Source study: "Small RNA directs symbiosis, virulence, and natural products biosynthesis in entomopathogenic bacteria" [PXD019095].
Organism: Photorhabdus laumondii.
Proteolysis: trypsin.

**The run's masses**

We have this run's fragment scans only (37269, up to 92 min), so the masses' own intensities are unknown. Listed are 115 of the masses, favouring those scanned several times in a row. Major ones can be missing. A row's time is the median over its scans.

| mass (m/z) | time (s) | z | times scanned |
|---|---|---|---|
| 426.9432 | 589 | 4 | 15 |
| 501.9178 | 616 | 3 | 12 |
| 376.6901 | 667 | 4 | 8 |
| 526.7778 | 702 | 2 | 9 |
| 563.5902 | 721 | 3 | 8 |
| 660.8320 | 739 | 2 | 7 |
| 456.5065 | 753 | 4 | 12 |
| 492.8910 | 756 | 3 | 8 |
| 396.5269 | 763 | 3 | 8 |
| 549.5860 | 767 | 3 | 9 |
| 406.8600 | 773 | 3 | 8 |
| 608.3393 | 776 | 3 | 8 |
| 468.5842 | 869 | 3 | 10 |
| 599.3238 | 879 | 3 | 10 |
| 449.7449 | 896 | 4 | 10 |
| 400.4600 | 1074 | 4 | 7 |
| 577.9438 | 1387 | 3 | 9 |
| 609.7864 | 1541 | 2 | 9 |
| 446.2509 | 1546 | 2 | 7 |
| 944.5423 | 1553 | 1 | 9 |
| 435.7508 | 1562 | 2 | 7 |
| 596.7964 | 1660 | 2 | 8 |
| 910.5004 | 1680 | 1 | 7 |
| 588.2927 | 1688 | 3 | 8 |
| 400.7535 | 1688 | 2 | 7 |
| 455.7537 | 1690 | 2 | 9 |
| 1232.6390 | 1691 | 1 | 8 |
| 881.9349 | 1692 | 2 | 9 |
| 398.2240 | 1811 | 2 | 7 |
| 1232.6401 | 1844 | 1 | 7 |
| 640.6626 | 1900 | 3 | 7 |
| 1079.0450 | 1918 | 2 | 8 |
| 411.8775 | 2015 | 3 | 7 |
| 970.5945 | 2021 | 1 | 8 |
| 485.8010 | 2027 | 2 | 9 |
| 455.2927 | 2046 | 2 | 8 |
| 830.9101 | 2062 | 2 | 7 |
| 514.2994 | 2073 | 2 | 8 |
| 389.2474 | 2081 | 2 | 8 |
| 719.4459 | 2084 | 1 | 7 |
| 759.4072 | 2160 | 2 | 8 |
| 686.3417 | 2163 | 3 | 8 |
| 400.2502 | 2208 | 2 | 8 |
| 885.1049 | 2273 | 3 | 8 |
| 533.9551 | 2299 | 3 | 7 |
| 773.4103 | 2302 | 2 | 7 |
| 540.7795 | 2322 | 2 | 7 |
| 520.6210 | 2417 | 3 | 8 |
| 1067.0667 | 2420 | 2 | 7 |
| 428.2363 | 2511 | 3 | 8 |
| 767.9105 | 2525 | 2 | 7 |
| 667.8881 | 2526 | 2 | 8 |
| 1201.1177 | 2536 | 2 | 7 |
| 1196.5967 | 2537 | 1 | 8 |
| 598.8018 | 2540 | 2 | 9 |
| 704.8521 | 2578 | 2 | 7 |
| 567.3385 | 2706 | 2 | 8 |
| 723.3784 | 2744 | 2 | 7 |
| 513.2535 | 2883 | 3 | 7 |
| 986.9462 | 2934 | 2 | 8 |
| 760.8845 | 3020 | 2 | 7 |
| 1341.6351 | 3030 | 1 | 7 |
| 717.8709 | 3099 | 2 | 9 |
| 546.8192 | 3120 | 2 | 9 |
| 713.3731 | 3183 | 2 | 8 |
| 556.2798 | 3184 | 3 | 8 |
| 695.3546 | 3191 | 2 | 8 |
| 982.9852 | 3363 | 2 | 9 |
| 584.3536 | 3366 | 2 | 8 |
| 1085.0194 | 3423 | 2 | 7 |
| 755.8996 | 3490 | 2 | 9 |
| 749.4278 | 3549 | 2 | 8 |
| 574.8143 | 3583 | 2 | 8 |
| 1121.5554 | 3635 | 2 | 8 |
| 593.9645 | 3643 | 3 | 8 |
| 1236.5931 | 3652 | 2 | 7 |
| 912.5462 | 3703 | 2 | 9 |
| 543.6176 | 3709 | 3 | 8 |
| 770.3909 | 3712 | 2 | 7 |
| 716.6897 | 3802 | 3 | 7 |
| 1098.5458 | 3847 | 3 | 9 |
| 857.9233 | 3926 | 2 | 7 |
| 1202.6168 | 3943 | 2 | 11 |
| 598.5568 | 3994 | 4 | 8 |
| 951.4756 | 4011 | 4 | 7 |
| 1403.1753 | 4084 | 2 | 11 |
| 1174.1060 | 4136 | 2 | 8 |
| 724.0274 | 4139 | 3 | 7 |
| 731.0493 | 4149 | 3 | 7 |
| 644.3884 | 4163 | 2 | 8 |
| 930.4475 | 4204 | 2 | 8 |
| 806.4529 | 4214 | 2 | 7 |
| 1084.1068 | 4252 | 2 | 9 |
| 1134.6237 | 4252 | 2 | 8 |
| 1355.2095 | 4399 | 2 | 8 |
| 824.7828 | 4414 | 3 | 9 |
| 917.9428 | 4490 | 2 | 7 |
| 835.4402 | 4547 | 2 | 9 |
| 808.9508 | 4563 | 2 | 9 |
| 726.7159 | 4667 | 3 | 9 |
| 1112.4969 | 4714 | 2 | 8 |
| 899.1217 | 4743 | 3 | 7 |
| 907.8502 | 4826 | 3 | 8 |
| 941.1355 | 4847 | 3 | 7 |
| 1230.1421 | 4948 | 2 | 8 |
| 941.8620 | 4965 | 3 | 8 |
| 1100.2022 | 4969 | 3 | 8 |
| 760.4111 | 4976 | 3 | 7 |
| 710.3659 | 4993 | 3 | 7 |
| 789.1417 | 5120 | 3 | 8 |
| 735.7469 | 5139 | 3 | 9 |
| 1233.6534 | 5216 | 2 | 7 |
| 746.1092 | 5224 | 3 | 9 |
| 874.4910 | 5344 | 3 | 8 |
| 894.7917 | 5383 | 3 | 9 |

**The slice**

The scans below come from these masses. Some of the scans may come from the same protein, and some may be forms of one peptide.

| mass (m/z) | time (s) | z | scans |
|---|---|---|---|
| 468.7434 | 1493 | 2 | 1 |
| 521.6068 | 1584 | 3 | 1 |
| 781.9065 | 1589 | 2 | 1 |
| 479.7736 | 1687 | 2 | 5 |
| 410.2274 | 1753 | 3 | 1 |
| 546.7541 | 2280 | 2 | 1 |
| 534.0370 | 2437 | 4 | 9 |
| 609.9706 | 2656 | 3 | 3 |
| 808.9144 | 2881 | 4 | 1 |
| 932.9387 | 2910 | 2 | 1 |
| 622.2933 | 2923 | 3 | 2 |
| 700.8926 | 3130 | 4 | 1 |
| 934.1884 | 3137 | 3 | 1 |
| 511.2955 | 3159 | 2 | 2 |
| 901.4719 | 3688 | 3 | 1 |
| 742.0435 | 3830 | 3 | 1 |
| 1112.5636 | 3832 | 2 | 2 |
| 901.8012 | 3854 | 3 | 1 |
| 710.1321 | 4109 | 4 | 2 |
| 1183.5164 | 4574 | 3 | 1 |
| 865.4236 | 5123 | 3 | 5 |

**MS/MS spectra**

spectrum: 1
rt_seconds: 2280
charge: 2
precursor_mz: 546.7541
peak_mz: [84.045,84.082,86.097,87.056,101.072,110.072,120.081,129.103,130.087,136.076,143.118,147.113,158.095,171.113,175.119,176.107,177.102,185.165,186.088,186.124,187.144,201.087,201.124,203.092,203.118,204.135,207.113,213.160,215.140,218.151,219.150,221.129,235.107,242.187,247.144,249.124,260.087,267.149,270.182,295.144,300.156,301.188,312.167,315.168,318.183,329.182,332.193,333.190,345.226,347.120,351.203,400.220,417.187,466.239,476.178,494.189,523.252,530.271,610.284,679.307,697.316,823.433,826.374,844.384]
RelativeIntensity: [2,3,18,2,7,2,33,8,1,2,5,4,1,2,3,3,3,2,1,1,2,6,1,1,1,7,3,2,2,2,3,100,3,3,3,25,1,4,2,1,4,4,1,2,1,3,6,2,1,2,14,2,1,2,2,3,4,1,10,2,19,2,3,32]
Fragment annotation: a2 at 221.129; Imm-F at 120.081; y8 at 844.384; b2 at 249.124; y7 at 697.316; y3 at 351.203; y6 at 610.284; y1-H2O at 129.103; y2 at 204.135; y1 at 147.113; y5 at 523.252; int(FF-CO) at 267.149; y8-H2O at 826.374; int(FS-CO) at 207.113; Imm-K-NH3 at 84.082; int(FS) at 235.107; int(SSGD) at 347.120; y3-H2O at 333.190; y7-H2O at 679.307; y2-H2O at 186.124; int(SGD) at 260.087; int(FF) at 295.144; y1-NH3 at 130.087
Best match: TFFSSGDFGK, 0.99

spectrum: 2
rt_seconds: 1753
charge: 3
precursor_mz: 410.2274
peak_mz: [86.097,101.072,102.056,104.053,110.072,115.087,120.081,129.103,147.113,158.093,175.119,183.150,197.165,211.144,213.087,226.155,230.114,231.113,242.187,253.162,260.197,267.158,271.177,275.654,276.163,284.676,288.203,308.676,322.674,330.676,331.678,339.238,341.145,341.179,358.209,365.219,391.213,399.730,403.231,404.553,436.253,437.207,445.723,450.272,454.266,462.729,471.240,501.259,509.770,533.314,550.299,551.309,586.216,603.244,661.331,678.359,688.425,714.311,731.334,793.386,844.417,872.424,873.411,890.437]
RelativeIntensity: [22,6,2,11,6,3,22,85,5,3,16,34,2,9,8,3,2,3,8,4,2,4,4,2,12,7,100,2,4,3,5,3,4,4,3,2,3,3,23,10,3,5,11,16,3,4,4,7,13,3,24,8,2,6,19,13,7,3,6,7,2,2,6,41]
Fragment annotation: y2 at 288.203; y7 at 890.437; a2 at 183.150; y4 at 550.299; y3 at 403.231; Imm-L/I at 86.097; Imm-F at 120.081; y5-NH3 at 661.331; y1 at 175.119; y5 at 678.359; y8(2+) at 509.770; b5(2+) at 276.163; y7(2+) at 445.723; parent-NH3(3+) at 404.553; b2 at 211.144; int(PD) at 213.087; int(IK) at 242.187; y4 iso1 at 551.309; y6 at 793.386; y8-NH3(2+) at 501.259; Imm-Q at 101.072; y7-NH3 at 873.411; int(PDQFD) at 603.244; y7-NH3(2+) at 437.207; b6-NH3(2+) at 331.678; y2-NH3 at 271.177; int(KPD) at 341.179; int(PDQ) at 341.145; b5-H2O(2+) at 267.158; b8-NH3(2+) at 462.729; b8(2+) at 471.240; y1-NH3 at 158.093; b3 at 339.238; b5-H2O at 533.314; y5-H2O(2+) at 330.676; int(KP) at 226.155; int(IKPD) at 454.266; y4(2+) at 275.654; y7-H2O at 872.424
Best match: PIKPDQFDLR, 0.99

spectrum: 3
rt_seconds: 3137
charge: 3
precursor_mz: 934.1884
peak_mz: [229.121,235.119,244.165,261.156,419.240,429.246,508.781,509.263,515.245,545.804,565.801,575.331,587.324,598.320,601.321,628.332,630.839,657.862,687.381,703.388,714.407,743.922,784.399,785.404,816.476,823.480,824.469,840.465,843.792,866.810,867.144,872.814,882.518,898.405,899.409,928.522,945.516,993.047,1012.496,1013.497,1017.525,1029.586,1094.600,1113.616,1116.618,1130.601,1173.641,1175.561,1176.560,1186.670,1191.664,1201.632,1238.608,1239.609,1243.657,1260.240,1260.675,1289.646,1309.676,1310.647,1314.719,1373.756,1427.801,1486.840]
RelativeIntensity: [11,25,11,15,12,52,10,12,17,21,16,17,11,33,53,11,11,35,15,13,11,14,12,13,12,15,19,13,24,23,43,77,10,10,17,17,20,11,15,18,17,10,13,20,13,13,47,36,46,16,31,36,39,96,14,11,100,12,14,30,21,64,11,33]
Fragment annotation: y12 at 1260.675; y25(3+) at 872.814; y13 at 1373.756; b12(2+) at 601.321; y4 at 429.246; y11 at 1173.641; b12 at 1201.632; b13(2+) at 657.862; y14 at 1486.840; y23(2+) at 1191.664; int(PH) at 235.119; b13 at 1314.719; b9 at 945.516; y21(2+) at 1113.616; b6 at 575.331; y18(2+) at 928.522; b23(2+) at 1186.670; y13(2+) at 687.381; y2 at 261.156; y14(2+) at 743.922; y24(3+) at 840.465; b7 at 703.388; y10 at 1116.618; b4 at 419.240; b8 at 816.476; y12(2+) at 630.839; y11(2+) at 587.324; b14(2+) at 714.407; b14 at 1427.801; y19(2+) at 993.047; y8 at 882.518; y9 at 1029.586; b10(2+) at 508.781
Best match: LAPHGVQLEAGQIILSGSFTRPVPANK, 0.99
Looks chimeric with: IDISQAPDIEWPEQPK, 2+, precursor 933.47. Ions: b2 at 229.121; y2 at 244.165; y5 at 598.320; b6 at 628.332; y6 at 784.399; y10 at 1238.608

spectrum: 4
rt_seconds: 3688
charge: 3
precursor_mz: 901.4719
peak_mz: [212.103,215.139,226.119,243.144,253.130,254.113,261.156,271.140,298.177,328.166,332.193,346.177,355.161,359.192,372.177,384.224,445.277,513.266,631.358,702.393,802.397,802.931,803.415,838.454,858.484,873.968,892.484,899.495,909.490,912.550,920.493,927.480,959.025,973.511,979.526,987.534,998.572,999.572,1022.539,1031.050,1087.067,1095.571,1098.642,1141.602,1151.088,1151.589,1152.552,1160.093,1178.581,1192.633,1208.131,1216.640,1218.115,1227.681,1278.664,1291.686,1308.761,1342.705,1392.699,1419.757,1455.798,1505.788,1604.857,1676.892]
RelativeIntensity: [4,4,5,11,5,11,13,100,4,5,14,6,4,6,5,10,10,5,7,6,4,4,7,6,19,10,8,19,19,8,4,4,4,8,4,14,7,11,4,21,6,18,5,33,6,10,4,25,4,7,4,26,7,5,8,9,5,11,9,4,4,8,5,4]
Fragment annotation: b3 at 271.140; y11 at 1141.602; y24(2+) at 1216.640; y23(2+) at 1160.093; y21(2+) at 1031.050; y8 at 858.484; y18(2+) at 909.490; y22(2+) at 1095.571; y20(2+) at 987.534; y3 at 332.193; y2 at 261.156; a3 at 243.144; b3-NH3 at 254.113; b4 at 384.224; y4 at 445.277; y23-NH3(2+) at 1151.589; y17(2+) at 873.968; y13 at 1392.699; y9 at 973.511; y14 at 1505.788; y12 at 1278.664; y5 at 631.358; y16(2+) at 838.454; y22-NH3(2+) at 1087.067; y6 at 702.393; y23-H2O(2+) at 1151.088; y15 at 1604.857; int(IEE) at 372.177; b3-H2O at 253.130; b5 at 513.266; y19(2+) at 959.025; y21-NH3(2+) at 1022.539; y15(2+) at 802.931; y24-NH3(2+) at 1208.131
Best match: NGVIEESGVAAAVLNHPAN(+0.98)GVAWLANK, 0.99

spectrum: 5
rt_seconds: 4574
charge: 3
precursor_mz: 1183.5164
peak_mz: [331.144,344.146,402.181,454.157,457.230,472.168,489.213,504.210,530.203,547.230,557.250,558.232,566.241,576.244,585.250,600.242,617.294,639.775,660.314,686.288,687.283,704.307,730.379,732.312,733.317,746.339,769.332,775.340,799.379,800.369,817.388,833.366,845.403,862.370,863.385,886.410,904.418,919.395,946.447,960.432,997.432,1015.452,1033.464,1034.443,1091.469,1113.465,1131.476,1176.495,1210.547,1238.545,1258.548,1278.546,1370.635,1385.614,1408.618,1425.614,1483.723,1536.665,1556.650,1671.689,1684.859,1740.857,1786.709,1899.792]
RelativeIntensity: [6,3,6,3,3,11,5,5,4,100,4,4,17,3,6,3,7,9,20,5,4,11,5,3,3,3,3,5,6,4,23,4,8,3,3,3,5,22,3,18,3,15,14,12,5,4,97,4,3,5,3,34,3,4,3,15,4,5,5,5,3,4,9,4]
Fragment annotation: y4 at 547.230; y10 at 1131.476; y11 at 1278.546; b8 at 817.388; y8 at 919.395; y5 at 660.314; y10(2+) at 566.241; y12 at 1425.614; b10-H2O at 1015.452; b10 at 1033.464; int(PDGSD) at 472.168; b7 at 704.307; y11(2+) at 639.775; y15 at 1786.709; int(PDYGAL) at 617.294; b3 at 331.144; int(PDGSDI) at 585.250; b8-H2O at 799.379; b4 at 402.181; int(PDYGA) at 504.210; b5 at 489.213; y6 at 775.340; b15 at 1536.665; y14 at 1671.689; b9 at 904.418; y13 at 1556.650; b7-H2O at 686.288; b8-NH3 at 800.369; y4-NH3 at 530.203; y16 at 1899.792; b7-NH3 at 687.283; b6-H2O at 558.232; b9-H2O at 886.410; y7 at 862.370; int(LDD) at 344.146; int(LLDD) at 457.230; b13 at 1408.618; y7 iso1 at 863.385; b6 at 576.244; y22(2+) at 1258.548
Best match: AMQASSQISEPDYGALLDDMFFPDGSDIPC(+57.02)DR, 0.99

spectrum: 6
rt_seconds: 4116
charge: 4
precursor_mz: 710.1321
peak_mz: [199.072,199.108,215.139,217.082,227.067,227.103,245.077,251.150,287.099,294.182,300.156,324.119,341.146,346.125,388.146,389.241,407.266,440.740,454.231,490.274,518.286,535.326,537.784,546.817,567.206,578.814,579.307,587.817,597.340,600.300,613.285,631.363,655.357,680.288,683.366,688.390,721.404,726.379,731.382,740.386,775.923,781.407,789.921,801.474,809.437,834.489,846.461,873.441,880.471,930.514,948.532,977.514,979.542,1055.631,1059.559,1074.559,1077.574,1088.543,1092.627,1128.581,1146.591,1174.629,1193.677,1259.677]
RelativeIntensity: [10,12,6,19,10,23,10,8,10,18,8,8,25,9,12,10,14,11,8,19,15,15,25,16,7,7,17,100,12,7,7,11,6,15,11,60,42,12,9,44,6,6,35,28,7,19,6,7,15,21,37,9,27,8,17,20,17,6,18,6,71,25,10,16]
Fragment annotation: none
Best match: no confident match

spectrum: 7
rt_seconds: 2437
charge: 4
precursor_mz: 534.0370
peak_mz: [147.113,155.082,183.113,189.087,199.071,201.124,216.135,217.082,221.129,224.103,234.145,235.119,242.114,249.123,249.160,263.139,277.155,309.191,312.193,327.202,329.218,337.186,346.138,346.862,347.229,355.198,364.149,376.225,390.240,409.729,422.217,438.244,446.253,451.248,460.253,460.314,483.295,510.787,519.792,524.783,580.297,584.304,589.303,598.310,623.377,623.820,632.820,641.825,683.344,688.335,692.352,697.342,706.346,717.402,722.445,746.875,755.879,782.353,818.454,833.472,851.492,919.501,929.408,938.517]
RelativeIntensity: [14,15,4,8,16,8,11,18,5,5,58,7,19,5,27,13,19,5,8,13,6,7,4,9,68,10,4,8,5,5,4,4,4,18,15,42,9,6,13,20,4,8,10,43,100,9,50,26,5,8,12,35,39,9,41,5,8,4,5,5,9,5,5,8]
Fragment annotation: none
Best match: none found

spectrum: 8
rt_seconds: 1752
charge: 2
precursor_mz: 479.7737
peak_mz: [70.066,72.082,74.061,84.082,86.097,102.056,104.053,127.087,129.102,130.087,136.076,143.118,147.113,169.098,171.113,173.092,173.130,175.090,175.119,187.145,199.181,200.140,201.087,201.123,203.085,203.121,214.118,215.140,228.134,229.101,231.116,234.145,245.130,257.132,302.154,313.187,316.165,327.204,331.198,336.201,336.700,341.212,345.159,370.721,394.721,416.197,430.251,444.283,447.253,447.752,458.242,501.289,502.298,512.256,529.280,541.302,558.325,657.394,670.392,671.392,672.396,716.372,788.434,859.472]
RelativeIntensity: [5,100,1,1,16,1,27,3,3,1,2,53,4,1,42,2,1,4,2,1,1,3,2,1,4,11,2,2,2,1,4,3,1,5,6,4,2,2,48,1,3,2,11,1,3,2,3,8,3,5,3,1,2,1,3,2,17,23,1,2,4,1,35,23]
Fragment annotation: Imm-V at 72.082; a2 at 143.118; y3 at 331.198; b2 at 171.113; y7 at 788.434; Imm-M at 104.053; y8 at 859.472; y6 at 657.394; y5 at 558.325; Imm-L/I at 86.097; int(MV-CO) at 203.121; int(MVN) at 345.159; y4 at 444.283; b3 at 302.154; Imm-P at 70.066; y1 at 147.113; int(AM-CO) at 175.090; int(MV) at 231.116; y3-H2O at 313.187; int(AM) at 203.085; y2 at 234.145; y7(2+) at 394.721; int(MVNL) at 458.242; int(NL-CO) at 200.140; y1-H2O at 129.102; int(VN) at 214.118; int(AMVN) at 416.197; int(NL) at 228.134; int(VNL) at 327.204; y5-NH3 at 541.302; Imm-K-NH3 at 84.082; y1-NH3 at 130.087
Best match: VAMVNLPSK, 0.99

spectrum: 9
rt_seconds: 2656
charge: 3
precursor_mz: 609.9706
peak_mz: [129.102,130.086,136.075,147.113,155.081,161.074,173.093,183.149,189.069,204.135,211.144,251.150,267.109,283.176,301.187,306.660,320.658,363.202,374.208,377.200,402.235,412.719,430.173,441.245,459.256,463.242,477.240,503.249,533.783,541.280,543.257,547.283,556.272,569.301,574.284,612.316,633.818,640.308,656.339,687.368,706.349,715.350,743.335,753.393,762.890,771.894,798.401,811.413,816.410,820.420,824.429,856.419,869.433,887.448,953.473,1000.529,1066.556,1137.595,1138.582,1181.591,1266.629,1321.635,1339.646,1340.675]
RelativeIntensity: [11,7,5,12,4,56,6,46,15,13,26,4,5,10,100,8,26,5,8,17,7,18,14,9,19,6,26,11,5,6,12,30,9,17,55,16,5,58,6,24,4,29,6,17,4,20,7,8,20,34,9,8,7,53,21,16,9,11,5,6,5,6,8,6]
Fragment annotation: none
Best match: none found

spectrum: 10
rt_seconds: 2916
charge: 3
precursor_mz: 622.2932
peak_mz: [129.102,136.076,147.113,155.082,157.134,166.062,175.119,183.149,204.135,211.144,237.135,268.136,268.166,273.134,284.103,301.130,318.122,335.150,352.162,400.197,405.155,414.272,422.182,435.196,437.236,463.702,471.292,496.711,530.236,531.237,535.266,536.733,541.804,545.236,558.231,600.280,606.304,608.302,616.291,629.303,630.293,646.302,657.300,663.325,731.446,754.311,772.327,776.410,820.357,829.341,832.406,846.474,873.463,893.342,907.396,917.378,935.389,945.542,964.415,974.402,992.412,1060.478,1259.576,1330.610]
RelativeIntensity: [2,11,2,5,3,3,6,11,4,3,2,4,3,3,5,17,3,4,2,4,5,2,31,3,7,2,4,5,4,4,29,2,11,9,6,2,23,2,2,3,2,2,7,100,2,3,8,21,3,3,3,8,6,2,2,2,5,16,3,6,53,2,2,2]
Fragment annotation: y6 at 663.325; b9 at 992.412; y3 at 422.182; y4 at 535.266; y5 at 606.304; y7 at 776.410; Imm-Y at 136.076; int(PL-CO) at 183.149; b10(2+) at 545.236; b7 at 772.327; b6 at 657.300; y8(2+) at 437.236; y1 at 175.119; b5 at 558.231; b9-H2O at 974.402; y8 at 873.463; y3-NH3 at 405.155; b9(2+) at 496.711; b8 at 935.389; int(GP) at 155.082; y2 at 335.150; a5 at 530.236; y4(2+) at 268.136; int(PL) at 211.144; int(GPL) at 268.166; y2-NH3 at 318.122; a9 at 964.415; a6 at 629.303; b7-H2O at 754.311; a8 at 907.396; int(HV) at 237.135; b8-H2O at 917.378; int(HVD) at 352.162; b13 at 1330.610; b12(2+) at 630.293; y6-NH3 at 646.302; b12 at 1259.576; parent-H2O(3+) at 616.291
Best match: GDTFHVDYGPLGAISC(+57.02)R, 0.99

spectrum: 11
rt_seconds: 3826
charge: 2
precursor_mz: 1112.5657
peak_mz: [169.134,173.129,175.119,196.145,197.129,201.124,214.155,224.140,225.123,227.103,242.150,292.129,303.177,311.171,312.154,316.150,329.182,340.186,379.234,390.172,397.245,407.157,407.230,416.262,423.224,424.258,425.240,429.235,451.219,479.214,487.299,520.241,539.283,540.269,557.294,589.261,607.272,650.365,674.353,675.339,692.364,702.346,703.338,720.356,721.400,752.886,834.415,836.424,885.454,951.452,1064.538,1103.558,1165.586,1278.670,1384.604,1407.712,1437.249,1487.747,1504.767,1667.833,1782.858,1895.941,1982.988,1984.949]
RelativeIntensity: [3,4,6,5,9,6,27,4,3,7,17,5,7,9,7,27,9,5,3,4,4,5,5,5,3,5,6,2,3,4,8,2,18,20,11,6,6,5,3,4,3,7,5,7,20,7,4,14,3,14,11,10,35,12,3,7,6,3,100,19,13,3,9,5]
Fragment annotation: y13 at 1504.767; y10 at 1165.586; a2 at 214.155; int(SLD) at 316.150; y6 at 721.400; b5-NH3 at 540.269; y14 at 1667.833; b5-H2O at 539.283; b2 at 242.150; y8 at 951.452; y7 at 836.424; y15 at 1782.858; y11 at 1278.670; b5 at 557.294; y9 at 1064.538; parent-H2O(2+) at 1103.558; b3-H2O at 311.171; y17 at 1982.988; b3 at 329.182; y4 at 487.299; b6 at 720.356; y12 at 1407.712; b6-H2O at 702.346; int(PE) at 227.103; b3-NH3 at 312.154; y2 at 303.177; y13(2+) at 752.886; int(IS) at 201.124; b4-NH3 at 425.240; y1 at 175.119; int(PEI) at 340.186; b6-H2O iso1 at 703.338; b4-H2O at 424.258; y5 at 650.365; y3 at 416.262; y14(2+) at 834.415; int(SLDY) at 479.214; int(IS-CO) at 173.129; b2-H2O at 224.140; int(YPE) at 390.172; y16 at 1895.941; a6 at 692.364; y13-NH3 at 1487.747; b2-NH3 at 225.123; int(ISLD) at 429.235
Best match: QISLDYPEITIDDAYAIQR, 0.99

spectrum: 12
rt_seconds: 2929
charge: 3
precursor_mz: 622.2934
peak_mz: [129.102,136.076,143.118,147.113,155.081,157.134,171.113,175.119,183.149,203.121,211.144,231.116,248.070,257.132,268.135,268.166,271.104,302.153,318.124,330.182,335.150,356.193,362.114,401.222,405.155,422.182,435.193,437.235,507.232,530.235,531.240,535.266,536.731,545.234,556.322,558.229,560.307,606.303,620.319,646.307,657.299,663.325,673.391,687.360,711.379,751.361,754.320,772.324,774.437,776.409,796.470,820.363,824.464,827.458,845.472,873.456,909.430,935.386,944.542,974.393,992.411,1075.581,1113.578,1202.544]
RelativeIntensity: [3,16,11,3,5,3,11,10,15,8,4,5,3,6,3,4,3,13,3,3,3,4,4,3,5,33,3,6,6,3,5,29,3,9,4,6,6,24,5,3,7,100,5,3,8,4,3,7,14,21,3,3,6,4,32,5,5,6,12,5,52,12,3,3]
The same precursor as scan 10 and at about the same time. Recurring here: that scan's y3, y4, y4(2+), y5, y6, y7, y8 and y8(2+).
Fragment annotation: y6 at 663.325; b9 at 992.411; y3 at 422.182; y4 at 535.266; y5 at 606.303; y7 at 776.409; Imm-Y at 136.076; int(PL-CO) at 183.149; int(LG) at 171.113; int(LG-CO) at 143.118; y1 at 175.119; b10(2+) at 545.234; b6 at 657.299; b7 at 772.324; b5 at 558.229; y8(2+) at 437.235; b8 at 935.386; b9-H2O at 974.393; y3-NH3 at 405.155; int(GP) at 155.081; y8 at 873.456; int(PL) at 211.144; int(GPL) at 268.166; a5 at 530.235; y2-NH3 at 318.124; b7-H2O at 754.320; y2 at 335.150; b11 at 1202.544; int(VDYG) at 435.193; int(SC(+57.02)) at 248.070; y4(2+) at 268.135
Best match: GDTFHVDYGPLGAISC(+57.02)R, 0.99

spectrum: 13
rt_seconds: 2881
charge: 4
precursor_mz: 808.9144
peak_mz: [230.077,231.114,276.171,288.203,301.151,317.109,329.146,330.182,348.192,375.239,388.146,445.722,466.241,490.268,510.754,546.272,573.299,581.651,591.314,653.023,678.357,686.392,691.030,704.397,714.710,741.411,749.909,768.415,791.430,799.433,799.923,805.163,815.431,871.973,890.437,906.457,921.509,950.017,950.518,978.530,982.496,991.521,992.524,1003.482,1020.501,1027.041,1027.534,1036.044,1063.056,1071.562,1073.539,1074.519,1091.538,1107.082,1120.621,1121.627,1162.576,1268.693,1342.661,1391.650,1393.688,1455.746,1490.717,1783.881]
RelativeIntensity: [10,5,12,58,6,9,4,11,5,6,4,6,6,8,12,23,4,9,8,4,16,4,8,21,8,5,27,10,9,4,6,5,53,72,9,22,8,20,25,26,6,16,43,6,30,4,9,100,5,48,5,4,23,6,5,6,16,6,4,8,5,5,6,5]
Relative to scan 2, the neutral mass is about 2003.97 Da heavier. Recurring here: scan 2's y2, y5, y7 and y7(2+).
Fragment annotation: y19(2+) at 1036.044; y15(2+) at 871.973; y2 at 288.203; y14(2+) at 815.431; y20(2+) at 1071.562; b9 at 1020.501; y13(2+) at 749.909; y18(2+) at 978.530; y17(2+) iso1 at 950.518; b10 at 1091.538; b10(2+) at 546.272; b8 at 906.457; b6 at 704.397; y17(2+) at 950.017; y5 at 678.357; b11 at 1162.576; b9(2+) at 510.754; int(DN) at 230.077; y19-NH3(2+) at 1027.534; b7 at 791.430; y7 at 890.437; y15(3+) at 581.651; int(SDN) at 317.109; y19(3+) at 691.030; b14 at 1391.650; y16(2+) at 921.509; b5 at 591.314; b4 at 490.268; y20(3+) at 714.710; y21(2+) at 1107.082; b15 at 1490.717; y7(2+) at 445.722; b9-NH3 at 1003.482; b28(3+) at 982.496; b3 at 375.239; y20-NH3(2+) at 1063.056; int(N(+0.98)GGV) at 329.146; int(SDNA) at 388.146; y19-H2O(2+) at 1027.041; b6-H2O at 686.392; b10-NH3 at 1074.519; b5-H2O at 573.299
Best match: KVFDTISDNAAN(+0.98)GGVIMGGRPIKPDQFDLR, 0.99

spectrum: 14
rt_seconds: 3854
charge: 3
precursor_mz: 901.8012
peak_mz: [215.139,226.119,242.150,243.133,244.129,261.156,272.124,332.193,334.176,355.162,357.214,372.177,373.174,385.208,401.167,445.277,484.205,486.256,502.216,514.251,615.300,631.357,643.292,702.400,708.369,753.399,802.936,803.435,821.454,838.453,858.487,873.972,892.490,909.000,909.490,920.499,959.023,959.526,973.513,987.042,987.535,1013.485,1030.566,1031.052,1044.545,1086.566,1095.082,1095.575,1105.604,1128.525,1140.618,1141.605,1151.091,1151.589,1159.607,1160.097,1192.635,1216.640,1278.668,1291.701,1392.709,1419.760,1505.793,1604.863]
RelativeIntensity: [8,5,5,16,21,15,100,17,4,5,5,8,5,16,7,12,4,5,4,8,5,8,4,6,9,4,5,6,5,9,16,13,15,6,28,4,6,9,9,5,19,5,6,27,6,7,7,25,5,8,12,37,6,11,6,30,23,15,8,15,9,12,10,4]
Fragment annotation: int(N(+0.98)GV) at 272.124; y11 at 1141.605; y23(2+) at 1160.097; y18(2+) at 909.490; y21(2+) at 1031.052; y22(2+) at 1095.575; y2-NH3 at 244.129; y20(2+) at 987.535; y3 at 332.193; y8 at 858.487; int(IE) at 243.133; y24(2+) at 1216.640; y2 at 261.156; y17(2+) at 873.972; y4 at 445.277; y23-NH3(2+) at 1151.589; y14 at 1505.793; y16(2+) at 838.453; y13 at 1392.709; y9 at 973.513; y19(2+) iso1 at 959.526; y5 at 631.357; int(IEE) at 372.177; y12 at 1278.668; int(IE-CO) at 215.139; y22-H2O(2+) at 1086.566; y19(2+) at 959.023; y23-H2O(2+) at 1151.091; y6 at 702.400; y10 at 1044.545; y15(2+) iso1 at 803.435; int(VAA) at 242.150; y15(2+) at 802.936; int(ESGV) at 373.174; y15 at 1604.863; y14(2+) at 753.399
Best match: NGVIEESGVAAAVLNHPAN(+0.98)GVAWLANK isolated at M+1, 0.90

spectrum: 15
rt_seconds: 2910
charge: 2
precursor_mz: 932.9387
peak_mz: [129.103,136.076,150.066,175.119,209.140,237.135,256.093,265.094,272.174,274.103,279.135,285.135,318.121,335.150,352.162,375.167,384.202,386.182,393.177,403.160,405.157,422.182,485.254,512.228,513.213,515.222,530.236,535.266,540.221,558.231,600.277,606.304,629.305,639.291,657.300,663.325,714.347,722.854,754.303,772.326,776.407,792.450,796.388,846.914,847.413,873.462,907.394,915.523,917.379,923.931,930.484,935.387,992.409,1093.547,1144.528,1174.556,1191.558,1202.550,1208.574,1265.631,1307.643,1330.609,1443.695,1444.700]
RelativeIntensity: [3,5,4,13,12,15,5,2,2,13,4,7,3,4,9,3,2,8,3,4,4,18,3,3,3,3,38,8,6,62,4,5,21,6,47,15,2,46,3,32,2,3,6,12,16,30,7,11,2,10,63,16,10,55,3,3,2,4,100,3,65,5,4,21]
Same neutral mass as scan 12, in a different charge state and at about the same time. The peaks in common include that scan's y1, y2, y3, y4, y5, y6, y7 and y8.
Fragment annotation: y11 at 1208.574; y12 at 1307.643; y9 at 930.484; b5 at 558.231; y10 at 1093.547; b6 at 657.300; y13(2+) at 722.854; a5 at 530.236; b7 at 772.326; y8 at 873.462; y13 at 1444.700; a6 at 629.305; y3 at 422.182; b8 at 935.387; y15(2+) iso1 at 847.413; y6 at 663.325; int(HV) at 237.135; b3 at 274.103; y1 at 175.119; y15(2+) at 846.914; int(HV-CO) at 209.140; b9 at 992.409; parent-H2O(2+) at 923.931; int(HVD) at 352.162; y4 at 535.266; int(TFH) at 386.182; a8 at 907.394; int(FH) at 285.135; y14(2+) at 796.388; b6-H2O at 639.291; b5-H2O at 540.221; b3-H2O at 256.093; b13 at 1330.609; y5 at 606.304; Imm-Y at 136.076; b14 at 1443.695; b4-H2O at 403.160; y3-NH3 at 405.157; b11 at 1202.550; y2 at 335.150; int(TFHV) at 485.254; int(HVDY) at 515.222; y2-NH3 at 318.121; a11 at 1174.556; y13-NH3(2+) at 714.347; int(FHV) at 384.202; b8-H2O at 917.379; y7 at 776.407
Best match: GDTFHVDYGPLGAISC(+57.02)R, 0.99

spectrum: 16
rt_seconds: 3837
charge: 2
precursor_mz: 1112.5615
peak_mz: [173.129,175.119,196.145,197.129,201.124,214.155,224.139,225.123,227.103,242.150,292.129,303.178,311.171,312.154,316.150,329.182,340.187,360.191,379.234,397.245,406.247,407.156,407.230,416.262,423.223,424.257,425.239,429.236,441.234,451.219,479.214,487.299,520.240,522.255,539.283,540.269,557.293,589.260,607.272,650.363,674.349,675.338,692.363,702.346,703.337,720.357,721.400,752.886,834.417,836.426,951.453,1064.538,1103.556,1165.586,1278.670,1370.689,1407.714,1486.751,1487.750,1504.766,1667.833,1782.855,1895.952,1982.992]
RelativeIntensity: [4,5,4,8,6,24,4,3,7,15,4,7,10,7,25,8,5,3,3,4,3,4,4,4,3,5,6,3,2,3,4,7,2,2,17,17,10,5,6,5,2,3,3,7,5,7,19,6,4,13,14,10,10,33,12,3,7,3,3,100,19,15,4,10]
Same precursor as scan 11 and at about the same time. Shared peaks include that scan's y11, y12, y13, y13(2+), y14, y14(2+), y15 and y16.
Fragment annotation: y13 at 1504.766; y10 at 1165.586; int(SLD) at 316.150; a2 at 214.155; y6 at 721.400; y14 at 1667.833; b5-NH3 at 540.269; b5-H2O at 539.283; b2 at 242.150; y15 at 1782.855; y8 at 951.453; y7 at 836.426; y11 at 1278.670; y9 at 1064.538; b3-H2O at 311.171; parent-H2O(2+) at 1103.556; b5 at 557.293; b3 at 329.182; y2 at 303.178; b3-NH3 at 312.154; y4 at 487.299; b6-H2O at 702.346; y12 at 1407.714; b6 at 720.357; int(PE) at 227.103; y13(2+) at 752.886; int(IS) at 201.124; b4-NH3 at 425.239; b6-NH3 at 703.337; int(PEI) at 340.187; y1 at 175.119; y5 at 650.363; b4-H2O at 424.257; y3 at 416.262; y14(2+) at 834.417; b2-H2O at 224.139; y16 at 1895.952; int(IS-CO) at 173.129; int(SLDY) at 479.214; a6 at 692.363; y13-NH3 at 1487.750; b2-NH3 at 225.123; b12-H2O at 1370.689; int(ISLD) at 429.236; int(PEIT) at 441.234
Best match: QISLDYPEITIDDAYAIQR, 0.99

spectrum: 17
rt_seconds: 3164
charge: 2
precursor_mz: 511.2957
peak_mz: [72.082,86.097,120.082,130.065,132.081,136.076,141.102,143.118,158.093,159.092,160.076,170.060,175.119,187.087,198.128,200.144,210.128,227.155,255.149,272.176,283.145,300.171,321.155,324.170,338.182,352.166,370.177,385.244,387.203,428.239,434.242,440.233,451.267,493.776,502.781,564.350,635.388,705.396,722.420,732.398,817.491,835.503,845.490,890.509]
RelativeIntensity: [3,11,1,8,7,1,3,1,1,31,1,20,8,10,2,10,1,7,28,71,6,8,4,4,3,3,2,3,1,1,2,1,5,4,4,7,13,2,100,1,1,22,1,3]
Fragment annotation: y6 at 722.420; a2 at 272.176; Imm-W at 159.092; y7 at 835.503; y5 at 635.388; Imm-L/I at 86.097; y1 at 175.119; b2 at 300.171; y4 at 564.350; y3 at 451.267; parent-NH3(2+) at 502.781; y2-NH3 at 321.155; y2 at 338.182; int(ISAL) at 385.244; y3-NH3 at 434.242; y6-NH3 at 705.396; y7-H2O at 817.491; y1-NH3 at 158.093; Imm-Y at 136.076; b4-H2O at 440.233; b3 at 387.203
Best match: WISALLYR, 0.99

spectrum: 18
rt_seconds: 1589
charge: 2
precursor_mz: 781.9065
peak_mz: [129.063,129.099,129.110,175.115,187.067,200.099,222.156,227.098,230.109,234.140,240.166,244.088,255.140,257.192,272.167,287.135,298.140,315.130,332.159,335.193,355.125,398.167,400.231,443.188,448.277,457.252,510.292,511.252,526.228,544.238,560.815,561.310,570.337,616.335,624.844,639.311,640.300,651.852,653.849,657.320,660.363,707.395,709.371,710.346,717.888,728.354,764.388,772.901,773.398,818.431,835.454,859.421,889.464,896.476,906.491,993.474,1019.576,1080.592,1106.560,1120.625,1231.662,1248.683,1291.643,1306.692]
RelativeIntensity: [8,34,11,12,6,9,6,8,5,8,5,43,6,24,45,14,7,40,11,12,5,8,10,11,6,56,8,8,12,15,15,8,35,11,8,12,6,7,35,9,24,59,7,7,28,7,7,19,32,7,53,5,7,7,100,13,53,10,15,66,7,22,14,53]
Fragment annotation: y8 at 906.491; y10 at 1120.625; y6 at 707.395; y4 at 457.252; y9 at 1019.576; y7 at 835.454; b4 at 315.130; y5 at 570.337; parent-NH3(2+) at 773.398; y12(2+) at 660.363; y11 at 1248.683; parent-H2O(2+) at 772.901; y10(2+) at 560.815; b11 at 1106.560; b6 at 544.238; b13 at 1291.643; a4 at 287.135; b10 at 993.474; b7-H2O at 639.311; b6-H2O at 526.228; y11-NH3(2+) at 616.335; b5 at 443.188; y3 at 400.231; b7 at 657.320; int(AQ) at 200.099; y10(2+) iso1 at 561.310; y9(2+) at 510.292; y11(2+) at 624.844; y7-NH3 at 818.431; b8 at 728.354; y11-NH3 at 1231.662; y8-NH3 at 889.464; b8-H2O at 710.346; y12-NH3(2+) at 651.852; int(AD) at 187.067; b7-NH3 at 640.300; int(QT) at 230.109
Best match: GADAQTLAQHLGQPR, 0.99

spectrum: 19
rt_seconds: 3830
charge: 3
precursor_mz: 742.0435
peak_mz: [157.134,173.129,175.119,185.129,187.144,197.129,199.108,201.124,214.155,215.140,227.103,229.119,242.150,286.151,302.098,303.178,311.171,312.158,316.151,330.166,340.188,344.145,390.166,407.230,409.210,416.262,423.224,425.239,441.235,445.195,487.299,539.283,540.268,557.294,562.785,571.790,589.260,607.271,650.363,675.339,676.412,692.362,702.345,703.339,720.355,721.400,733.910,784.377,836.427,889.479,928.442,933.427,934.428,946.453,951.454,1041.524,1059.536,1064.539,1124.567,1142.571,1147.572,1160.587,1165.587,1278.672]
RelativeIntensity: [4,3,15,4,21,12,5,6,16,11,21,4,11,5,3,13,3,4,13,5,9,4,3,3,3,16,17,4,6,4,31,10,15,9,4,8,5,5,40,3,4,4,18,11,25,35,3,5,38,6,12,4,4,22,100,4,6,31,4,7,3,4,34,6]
Same neutral mass as scan 16, at another charge and at about the same time. Shared peaks include scan 16's y4, y5, y6, y7, y8, y9, y10 and y11.
Fragment annotation: y8 at 951.454; y5 at 650.363; y7 at 836.427; y6 at 721.400; y10 at 1165.587; y4 at 487.299; y9 at 1064.539; b6 at 720.355; b8 at 946.453; int(PE) at 227.103; int(IT-CO) at 187.144; b6-H2O at 702.345; a2 at 214.155; y3 at 416.262; y1 at 175.119; b5-NH3 at 540.268; y2 at 303.178; int(SLD) at 316.151; int(IT-H2O) at 197.129; b8-H2O at 928.442; int(IT) at 215.140; b6-H2O iso1 at 703.339; b2 at 242.150; b5-H2O at 539.283; int(PEI) at 340.188; b5 at 557.294; b10-H2O at 1142.571; b9 at 1059.536; y11 at 1278.672; int(PEIT) at 441.235; int(IS) at 201.124; int(PE-CO) at 199.108; y2-NH3 at 286.151; int(TID) at 330.166; b9-H2O at 1041.524; int(TIDD) at 445.195; a6 at 692.362; b3-NH3 at 312.158; int(IDD) at 344.145; int(AI-CO) at 157.134; b4-NH3 at 425.239; int(LD) at 229.119; y8-NH3 at 934.428; b10 at 1160.587; int(AI) at 185.129; int(IS-CO) at 173.129; b3-H2O at 311.171; int(YPE) at 390.166; int(DDA) at 302.098; y10-H2O at 1147.572
Best match: QISLDYPEITIDDAYAIQR, 0.99

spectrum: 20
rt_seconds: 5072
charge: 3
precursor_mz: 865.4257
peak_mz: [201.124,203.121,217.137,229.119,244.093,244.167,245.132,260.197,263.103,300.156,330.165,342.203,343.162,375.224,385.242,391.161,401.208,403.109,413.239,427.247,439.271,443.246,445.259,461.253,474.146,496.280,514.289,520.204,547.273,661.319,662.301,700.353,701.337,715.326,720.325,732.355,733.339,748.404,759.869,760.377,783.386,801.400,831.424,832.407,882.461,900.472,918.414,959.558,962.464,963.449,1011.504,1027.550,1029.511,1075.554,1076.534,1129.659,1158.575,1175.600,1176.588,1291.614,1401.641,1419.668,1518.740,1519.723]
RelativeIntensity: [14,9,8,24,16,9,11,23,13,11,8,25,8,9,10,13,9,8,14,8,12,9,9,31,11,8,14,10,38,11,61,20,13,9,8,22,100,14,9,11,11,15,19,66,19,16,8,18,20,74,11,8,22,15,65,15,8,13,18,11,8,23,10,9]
Fragment annotation: none
Best match: none found

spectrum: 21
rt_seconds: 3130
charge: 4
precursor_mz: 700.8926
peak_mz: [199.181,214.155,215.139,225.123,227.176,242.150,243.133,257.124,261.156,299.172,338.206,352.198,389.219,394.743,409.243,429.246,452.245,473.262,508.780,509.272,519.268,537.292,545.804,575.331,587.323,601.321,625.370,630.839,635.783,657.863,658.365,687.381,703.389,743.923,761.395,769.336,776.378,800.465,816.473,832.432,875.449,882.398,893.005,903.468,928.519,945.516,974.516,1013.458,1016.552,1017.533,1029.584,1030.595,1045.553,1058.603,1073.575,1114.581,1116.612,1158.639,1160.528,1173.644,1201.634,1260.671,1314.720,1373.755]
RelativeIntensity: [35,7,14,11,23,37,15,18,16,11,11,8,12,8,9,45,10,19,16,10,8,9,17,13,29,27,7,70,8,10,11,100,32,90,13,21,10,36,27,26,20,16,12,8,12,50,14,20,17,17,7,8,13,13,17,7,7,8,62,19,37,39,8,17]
The same neutral mass as scan 3, at another charge and at about the same time. Shared peaks include that scan's y11, y11(2+), y12, y12(2+), y13, y13(2+), y14(2+) and y18(2+).
Fragment annotation: y13(2+) at 687.381; y14(2+) at 743.923; y12(2+) at 630.839; b9 at 945.516; y4 at 429.246; y12 at 1260.671; b12 at 1201.634; int(QL) at 242.150; y15(2+) at 800.465; int(II-CO) at 199.181; b7 at 703.389; y11(2+) at 587.323; b8 at 816.473; b12(2+) at 601.321; int(II) at 227.176; b9(2+) at 473.262; y11 at 1173.644; int(AGQ) at 257.124; b11 at 1073.575; b10 at 1016.552; y13 at 1373.755; b10(2+) at 508.780; y2 at 261.156; b6 at 575.331; y18(2+) at 928.519; y17(2+) at 893.005; int(GQI) at 299.172; b13(2+) iso1 at 658.365; b13(2+) at 657.863; b11(2+) at 537.292; b13 at 1314.720; int(PHGVQ) at 519.268; y9 iso1 at 1030.595; b7(2+) at 352.198; y9 at 1029.584; y10 at 1116.612; int(QL-CO) at 214.155; y6 at 625.370
Best match: LAPHGVQLEAGQIILSGSFTRPVPANK, 0.99
Looks chimeric with: EILAVVEAVSNEK, 2+, precursor 700.89. Ions: b2 at 243.133; y7 at 776.378; y8 at 875.449; y9 at 974.516; y10 at 1045.553; y11 at 1158.639

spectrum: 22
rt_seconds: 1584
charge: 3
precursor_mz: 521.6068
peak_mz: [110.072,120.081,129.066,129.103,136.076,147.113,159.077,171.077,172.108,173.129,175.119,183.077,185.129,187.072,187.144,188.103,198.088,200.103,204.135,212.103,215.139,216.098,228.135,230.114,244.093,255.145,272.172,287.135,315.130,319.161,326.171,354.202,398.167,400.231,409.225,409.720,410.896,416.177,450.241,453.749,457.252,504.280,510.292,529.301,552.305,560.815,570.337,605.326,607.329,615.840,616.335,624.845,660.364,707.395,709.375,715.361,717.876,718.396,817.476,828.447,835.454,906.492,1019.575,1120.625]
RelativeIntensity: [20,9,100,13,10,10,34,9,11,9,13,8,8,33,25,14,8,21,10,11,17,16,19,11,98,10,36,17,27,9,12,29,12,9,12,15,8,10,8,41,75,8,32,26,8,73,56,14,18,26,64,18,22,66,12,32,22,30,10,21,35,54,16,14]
Same neutral mass as scan 18, at another charge and at about the same time. The peaks in common include that scan's y7, y8, y9, y9(2+), y10, y10(2+), y11(2+) and y12(2+).
Fragment annotation: b2 at 129.066; b3 at 244.093; y4 at 457.252; y10(2+) at 560.815; y6 at 707.395; y11-NH3(2+) at 616.335; y5 at 570.337; y8 at 906.492; y8(2+) at 453.749; y2 at 272.172; y7 at 835.454; int(AD-CO) at 159.077; int(AD) at 187.072; y9(2+) at 510.292; y6(2+) at 354.202; b4 at 315.130; y11-H2O(2+) at 615.840; int(TL-CO) at 187.144; y12(2+) at 660.364; y13(2+) at 717.876; int(AQ) at 200.103; Imm-H at 110.072; y11(2+) at 624.845; a4 at 287.135; int(TL) at 215.139; a3 at 216.098; y9 at 1019.575; y7-NH3(2+) at 409.720; y10 at 1120.625; y1 at 175.119; int(QT) at 230.114; int(QT-H2O) at 212.103; int(AQ-CO) at 172.108; y2-NH3 at 255.145; int(DAQT) at 416.177; y3 at 400.231; y10-NH3(2+) at 552.305; int(LAQH) at 450.241; int(LA) at 185.129
Best match: GADAQTLAQHLGQPR, 0.99

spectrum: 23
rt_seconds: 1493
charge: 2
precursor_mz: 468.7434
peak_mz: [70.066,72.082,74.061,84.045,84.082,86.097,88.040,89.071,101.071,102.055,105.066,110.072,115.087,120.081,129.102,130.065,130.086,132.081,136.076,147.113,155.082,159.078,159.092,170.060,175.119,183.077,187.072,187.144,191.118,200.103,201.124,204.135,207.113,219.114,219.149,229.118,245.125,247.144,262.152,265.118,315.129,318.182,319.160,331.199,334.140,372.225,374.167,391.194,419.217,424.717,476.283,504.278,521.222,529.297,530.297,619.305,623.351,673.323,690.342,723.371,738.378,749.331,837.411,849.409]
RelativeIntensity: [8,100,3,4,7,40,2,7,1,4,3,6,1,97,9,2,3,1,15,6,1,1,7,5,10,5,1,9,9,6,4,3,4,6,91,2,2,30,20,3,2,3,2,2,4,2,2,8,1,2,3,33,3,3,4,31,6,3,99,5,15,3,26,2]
Fragment annotation: Imm-V at 72.082; y6 at 690.342; Imm-F at 120.081; a2 at 219.149; Imm-L/I at 86.097; y4 at 504.278; y5 at 619.305; b2 at 247.144; y7 at 837.411; y2 at 262.152; y1 at 175.119; int(FA-CO) at 191.118; y3 at 391.194; int(FA) at 219.114; Imm-E at 102.055; int(DI-CO) at 201.124; int(FAD) at 334.140; Imm-E-H2O at 84.045; b3 at 318.182; Imm-D at 88.040; y3-NH3 at 374.167; y2-NH3 at 245.125; int(DI) at 229.118; int(AD-CO) at 159.078; int(AD) at 187.072
Best match: VFADIESR, 0.99
Looks chimeric with: AQDFSLTR, 2+, precursor 469.24. Ions: b2 at 200.103; b3 at 315.129; y4 at 476.283; y5 at 623.351; y6 at 738.378

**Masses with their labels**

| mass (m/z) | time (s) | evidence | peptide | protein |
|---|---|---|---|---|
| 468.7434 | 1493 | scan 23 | VFADIESR | folC |
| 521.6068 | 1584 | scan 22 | GADAQTLAQHLGQPR | folC |
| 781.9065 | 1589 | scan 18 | GADAQTLAQHLGQPR | folC |
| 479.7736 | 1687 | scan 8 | VAMVNLPSK | Cupin domain-containing protein (A0A6L9JN38) |
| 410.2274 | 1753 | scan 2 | PIKPDQFDLR | hpaH |
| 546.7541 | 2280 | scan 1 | TFFSSGDFGK | Cupin domain-containing protein (A0A6L9JN38) |
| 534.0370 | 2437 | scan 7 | unlabelled | - |
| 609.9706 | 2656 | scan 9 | unlabelled | - |
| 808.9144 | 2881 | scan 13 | KVFDTISDNAAN(+0.98)GGVIMGGRPIKPDQFDLR | hpaH |
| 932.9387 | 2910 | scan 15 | GDTFHVDYGPLGAISC(+57.02)R | hpaH |
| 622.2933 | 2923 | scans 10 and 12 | GDTFHVDYGPLGAISC(+57.02)R | hpaH |
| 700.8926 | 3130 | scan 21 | LAPHGVQLEAGQIILSGSFTRPVPANK | hpaH |
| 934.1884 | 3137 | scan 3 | LAPHGVQLEAGQIILSGSFTRPVPANK | hpaH |
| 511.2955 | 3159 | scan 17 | WISALLYR | hpaH |
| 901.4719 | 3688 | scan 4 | NGVIEESGVAAAVLNHPAN(+0.98)GVAWLANK | hpaH |
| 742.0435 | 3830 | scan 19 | QISLDYPEITIDDAYAIQR | hpaH |
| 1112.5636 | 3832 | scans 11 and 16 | QISLDYPEITIDDAYAIQR | hpaH |
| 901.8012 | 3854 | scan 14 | NGVIEESGVAAAVLNHPAN(+0.98)GVAWLANK isolated at M+1 | hpaH |
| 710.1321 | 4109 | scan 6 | unlabelled | - |
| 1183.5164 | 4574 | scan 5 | AMQASSQISEPDYGALLDDMFFPDGSDIPC(+57.02)DR | hpaH |
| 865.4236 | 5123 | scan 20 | unlabelled | - |

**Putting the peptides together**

- Scans 1 and 8: 2 peptides of Cupin domain-containing protein (GPY51_11980, A0A6L9JN38). These scans cover residues 6-15 and 52-60 of its 151 residues.
- Scans 2, 3, 4, 5, 10, 11, 12, 13, 14, 15, 16, 17, 19 and 21: 8 peptides of 2-oxo-hepta-3-ene-1,7-dioic acid hydratase (hpaH, A0A6L9JJT5). These scans cover residues 26-44, 68-99 and 157-265 of its 267 residues.
- Scans 18, 22 and 23: 2 peptides of Dihydrofolate synthase/folylpolyglutamate synthase (folC, A0A6L9JQM3). These scans cover residues 109-116 and 372-386 of its 432 residues.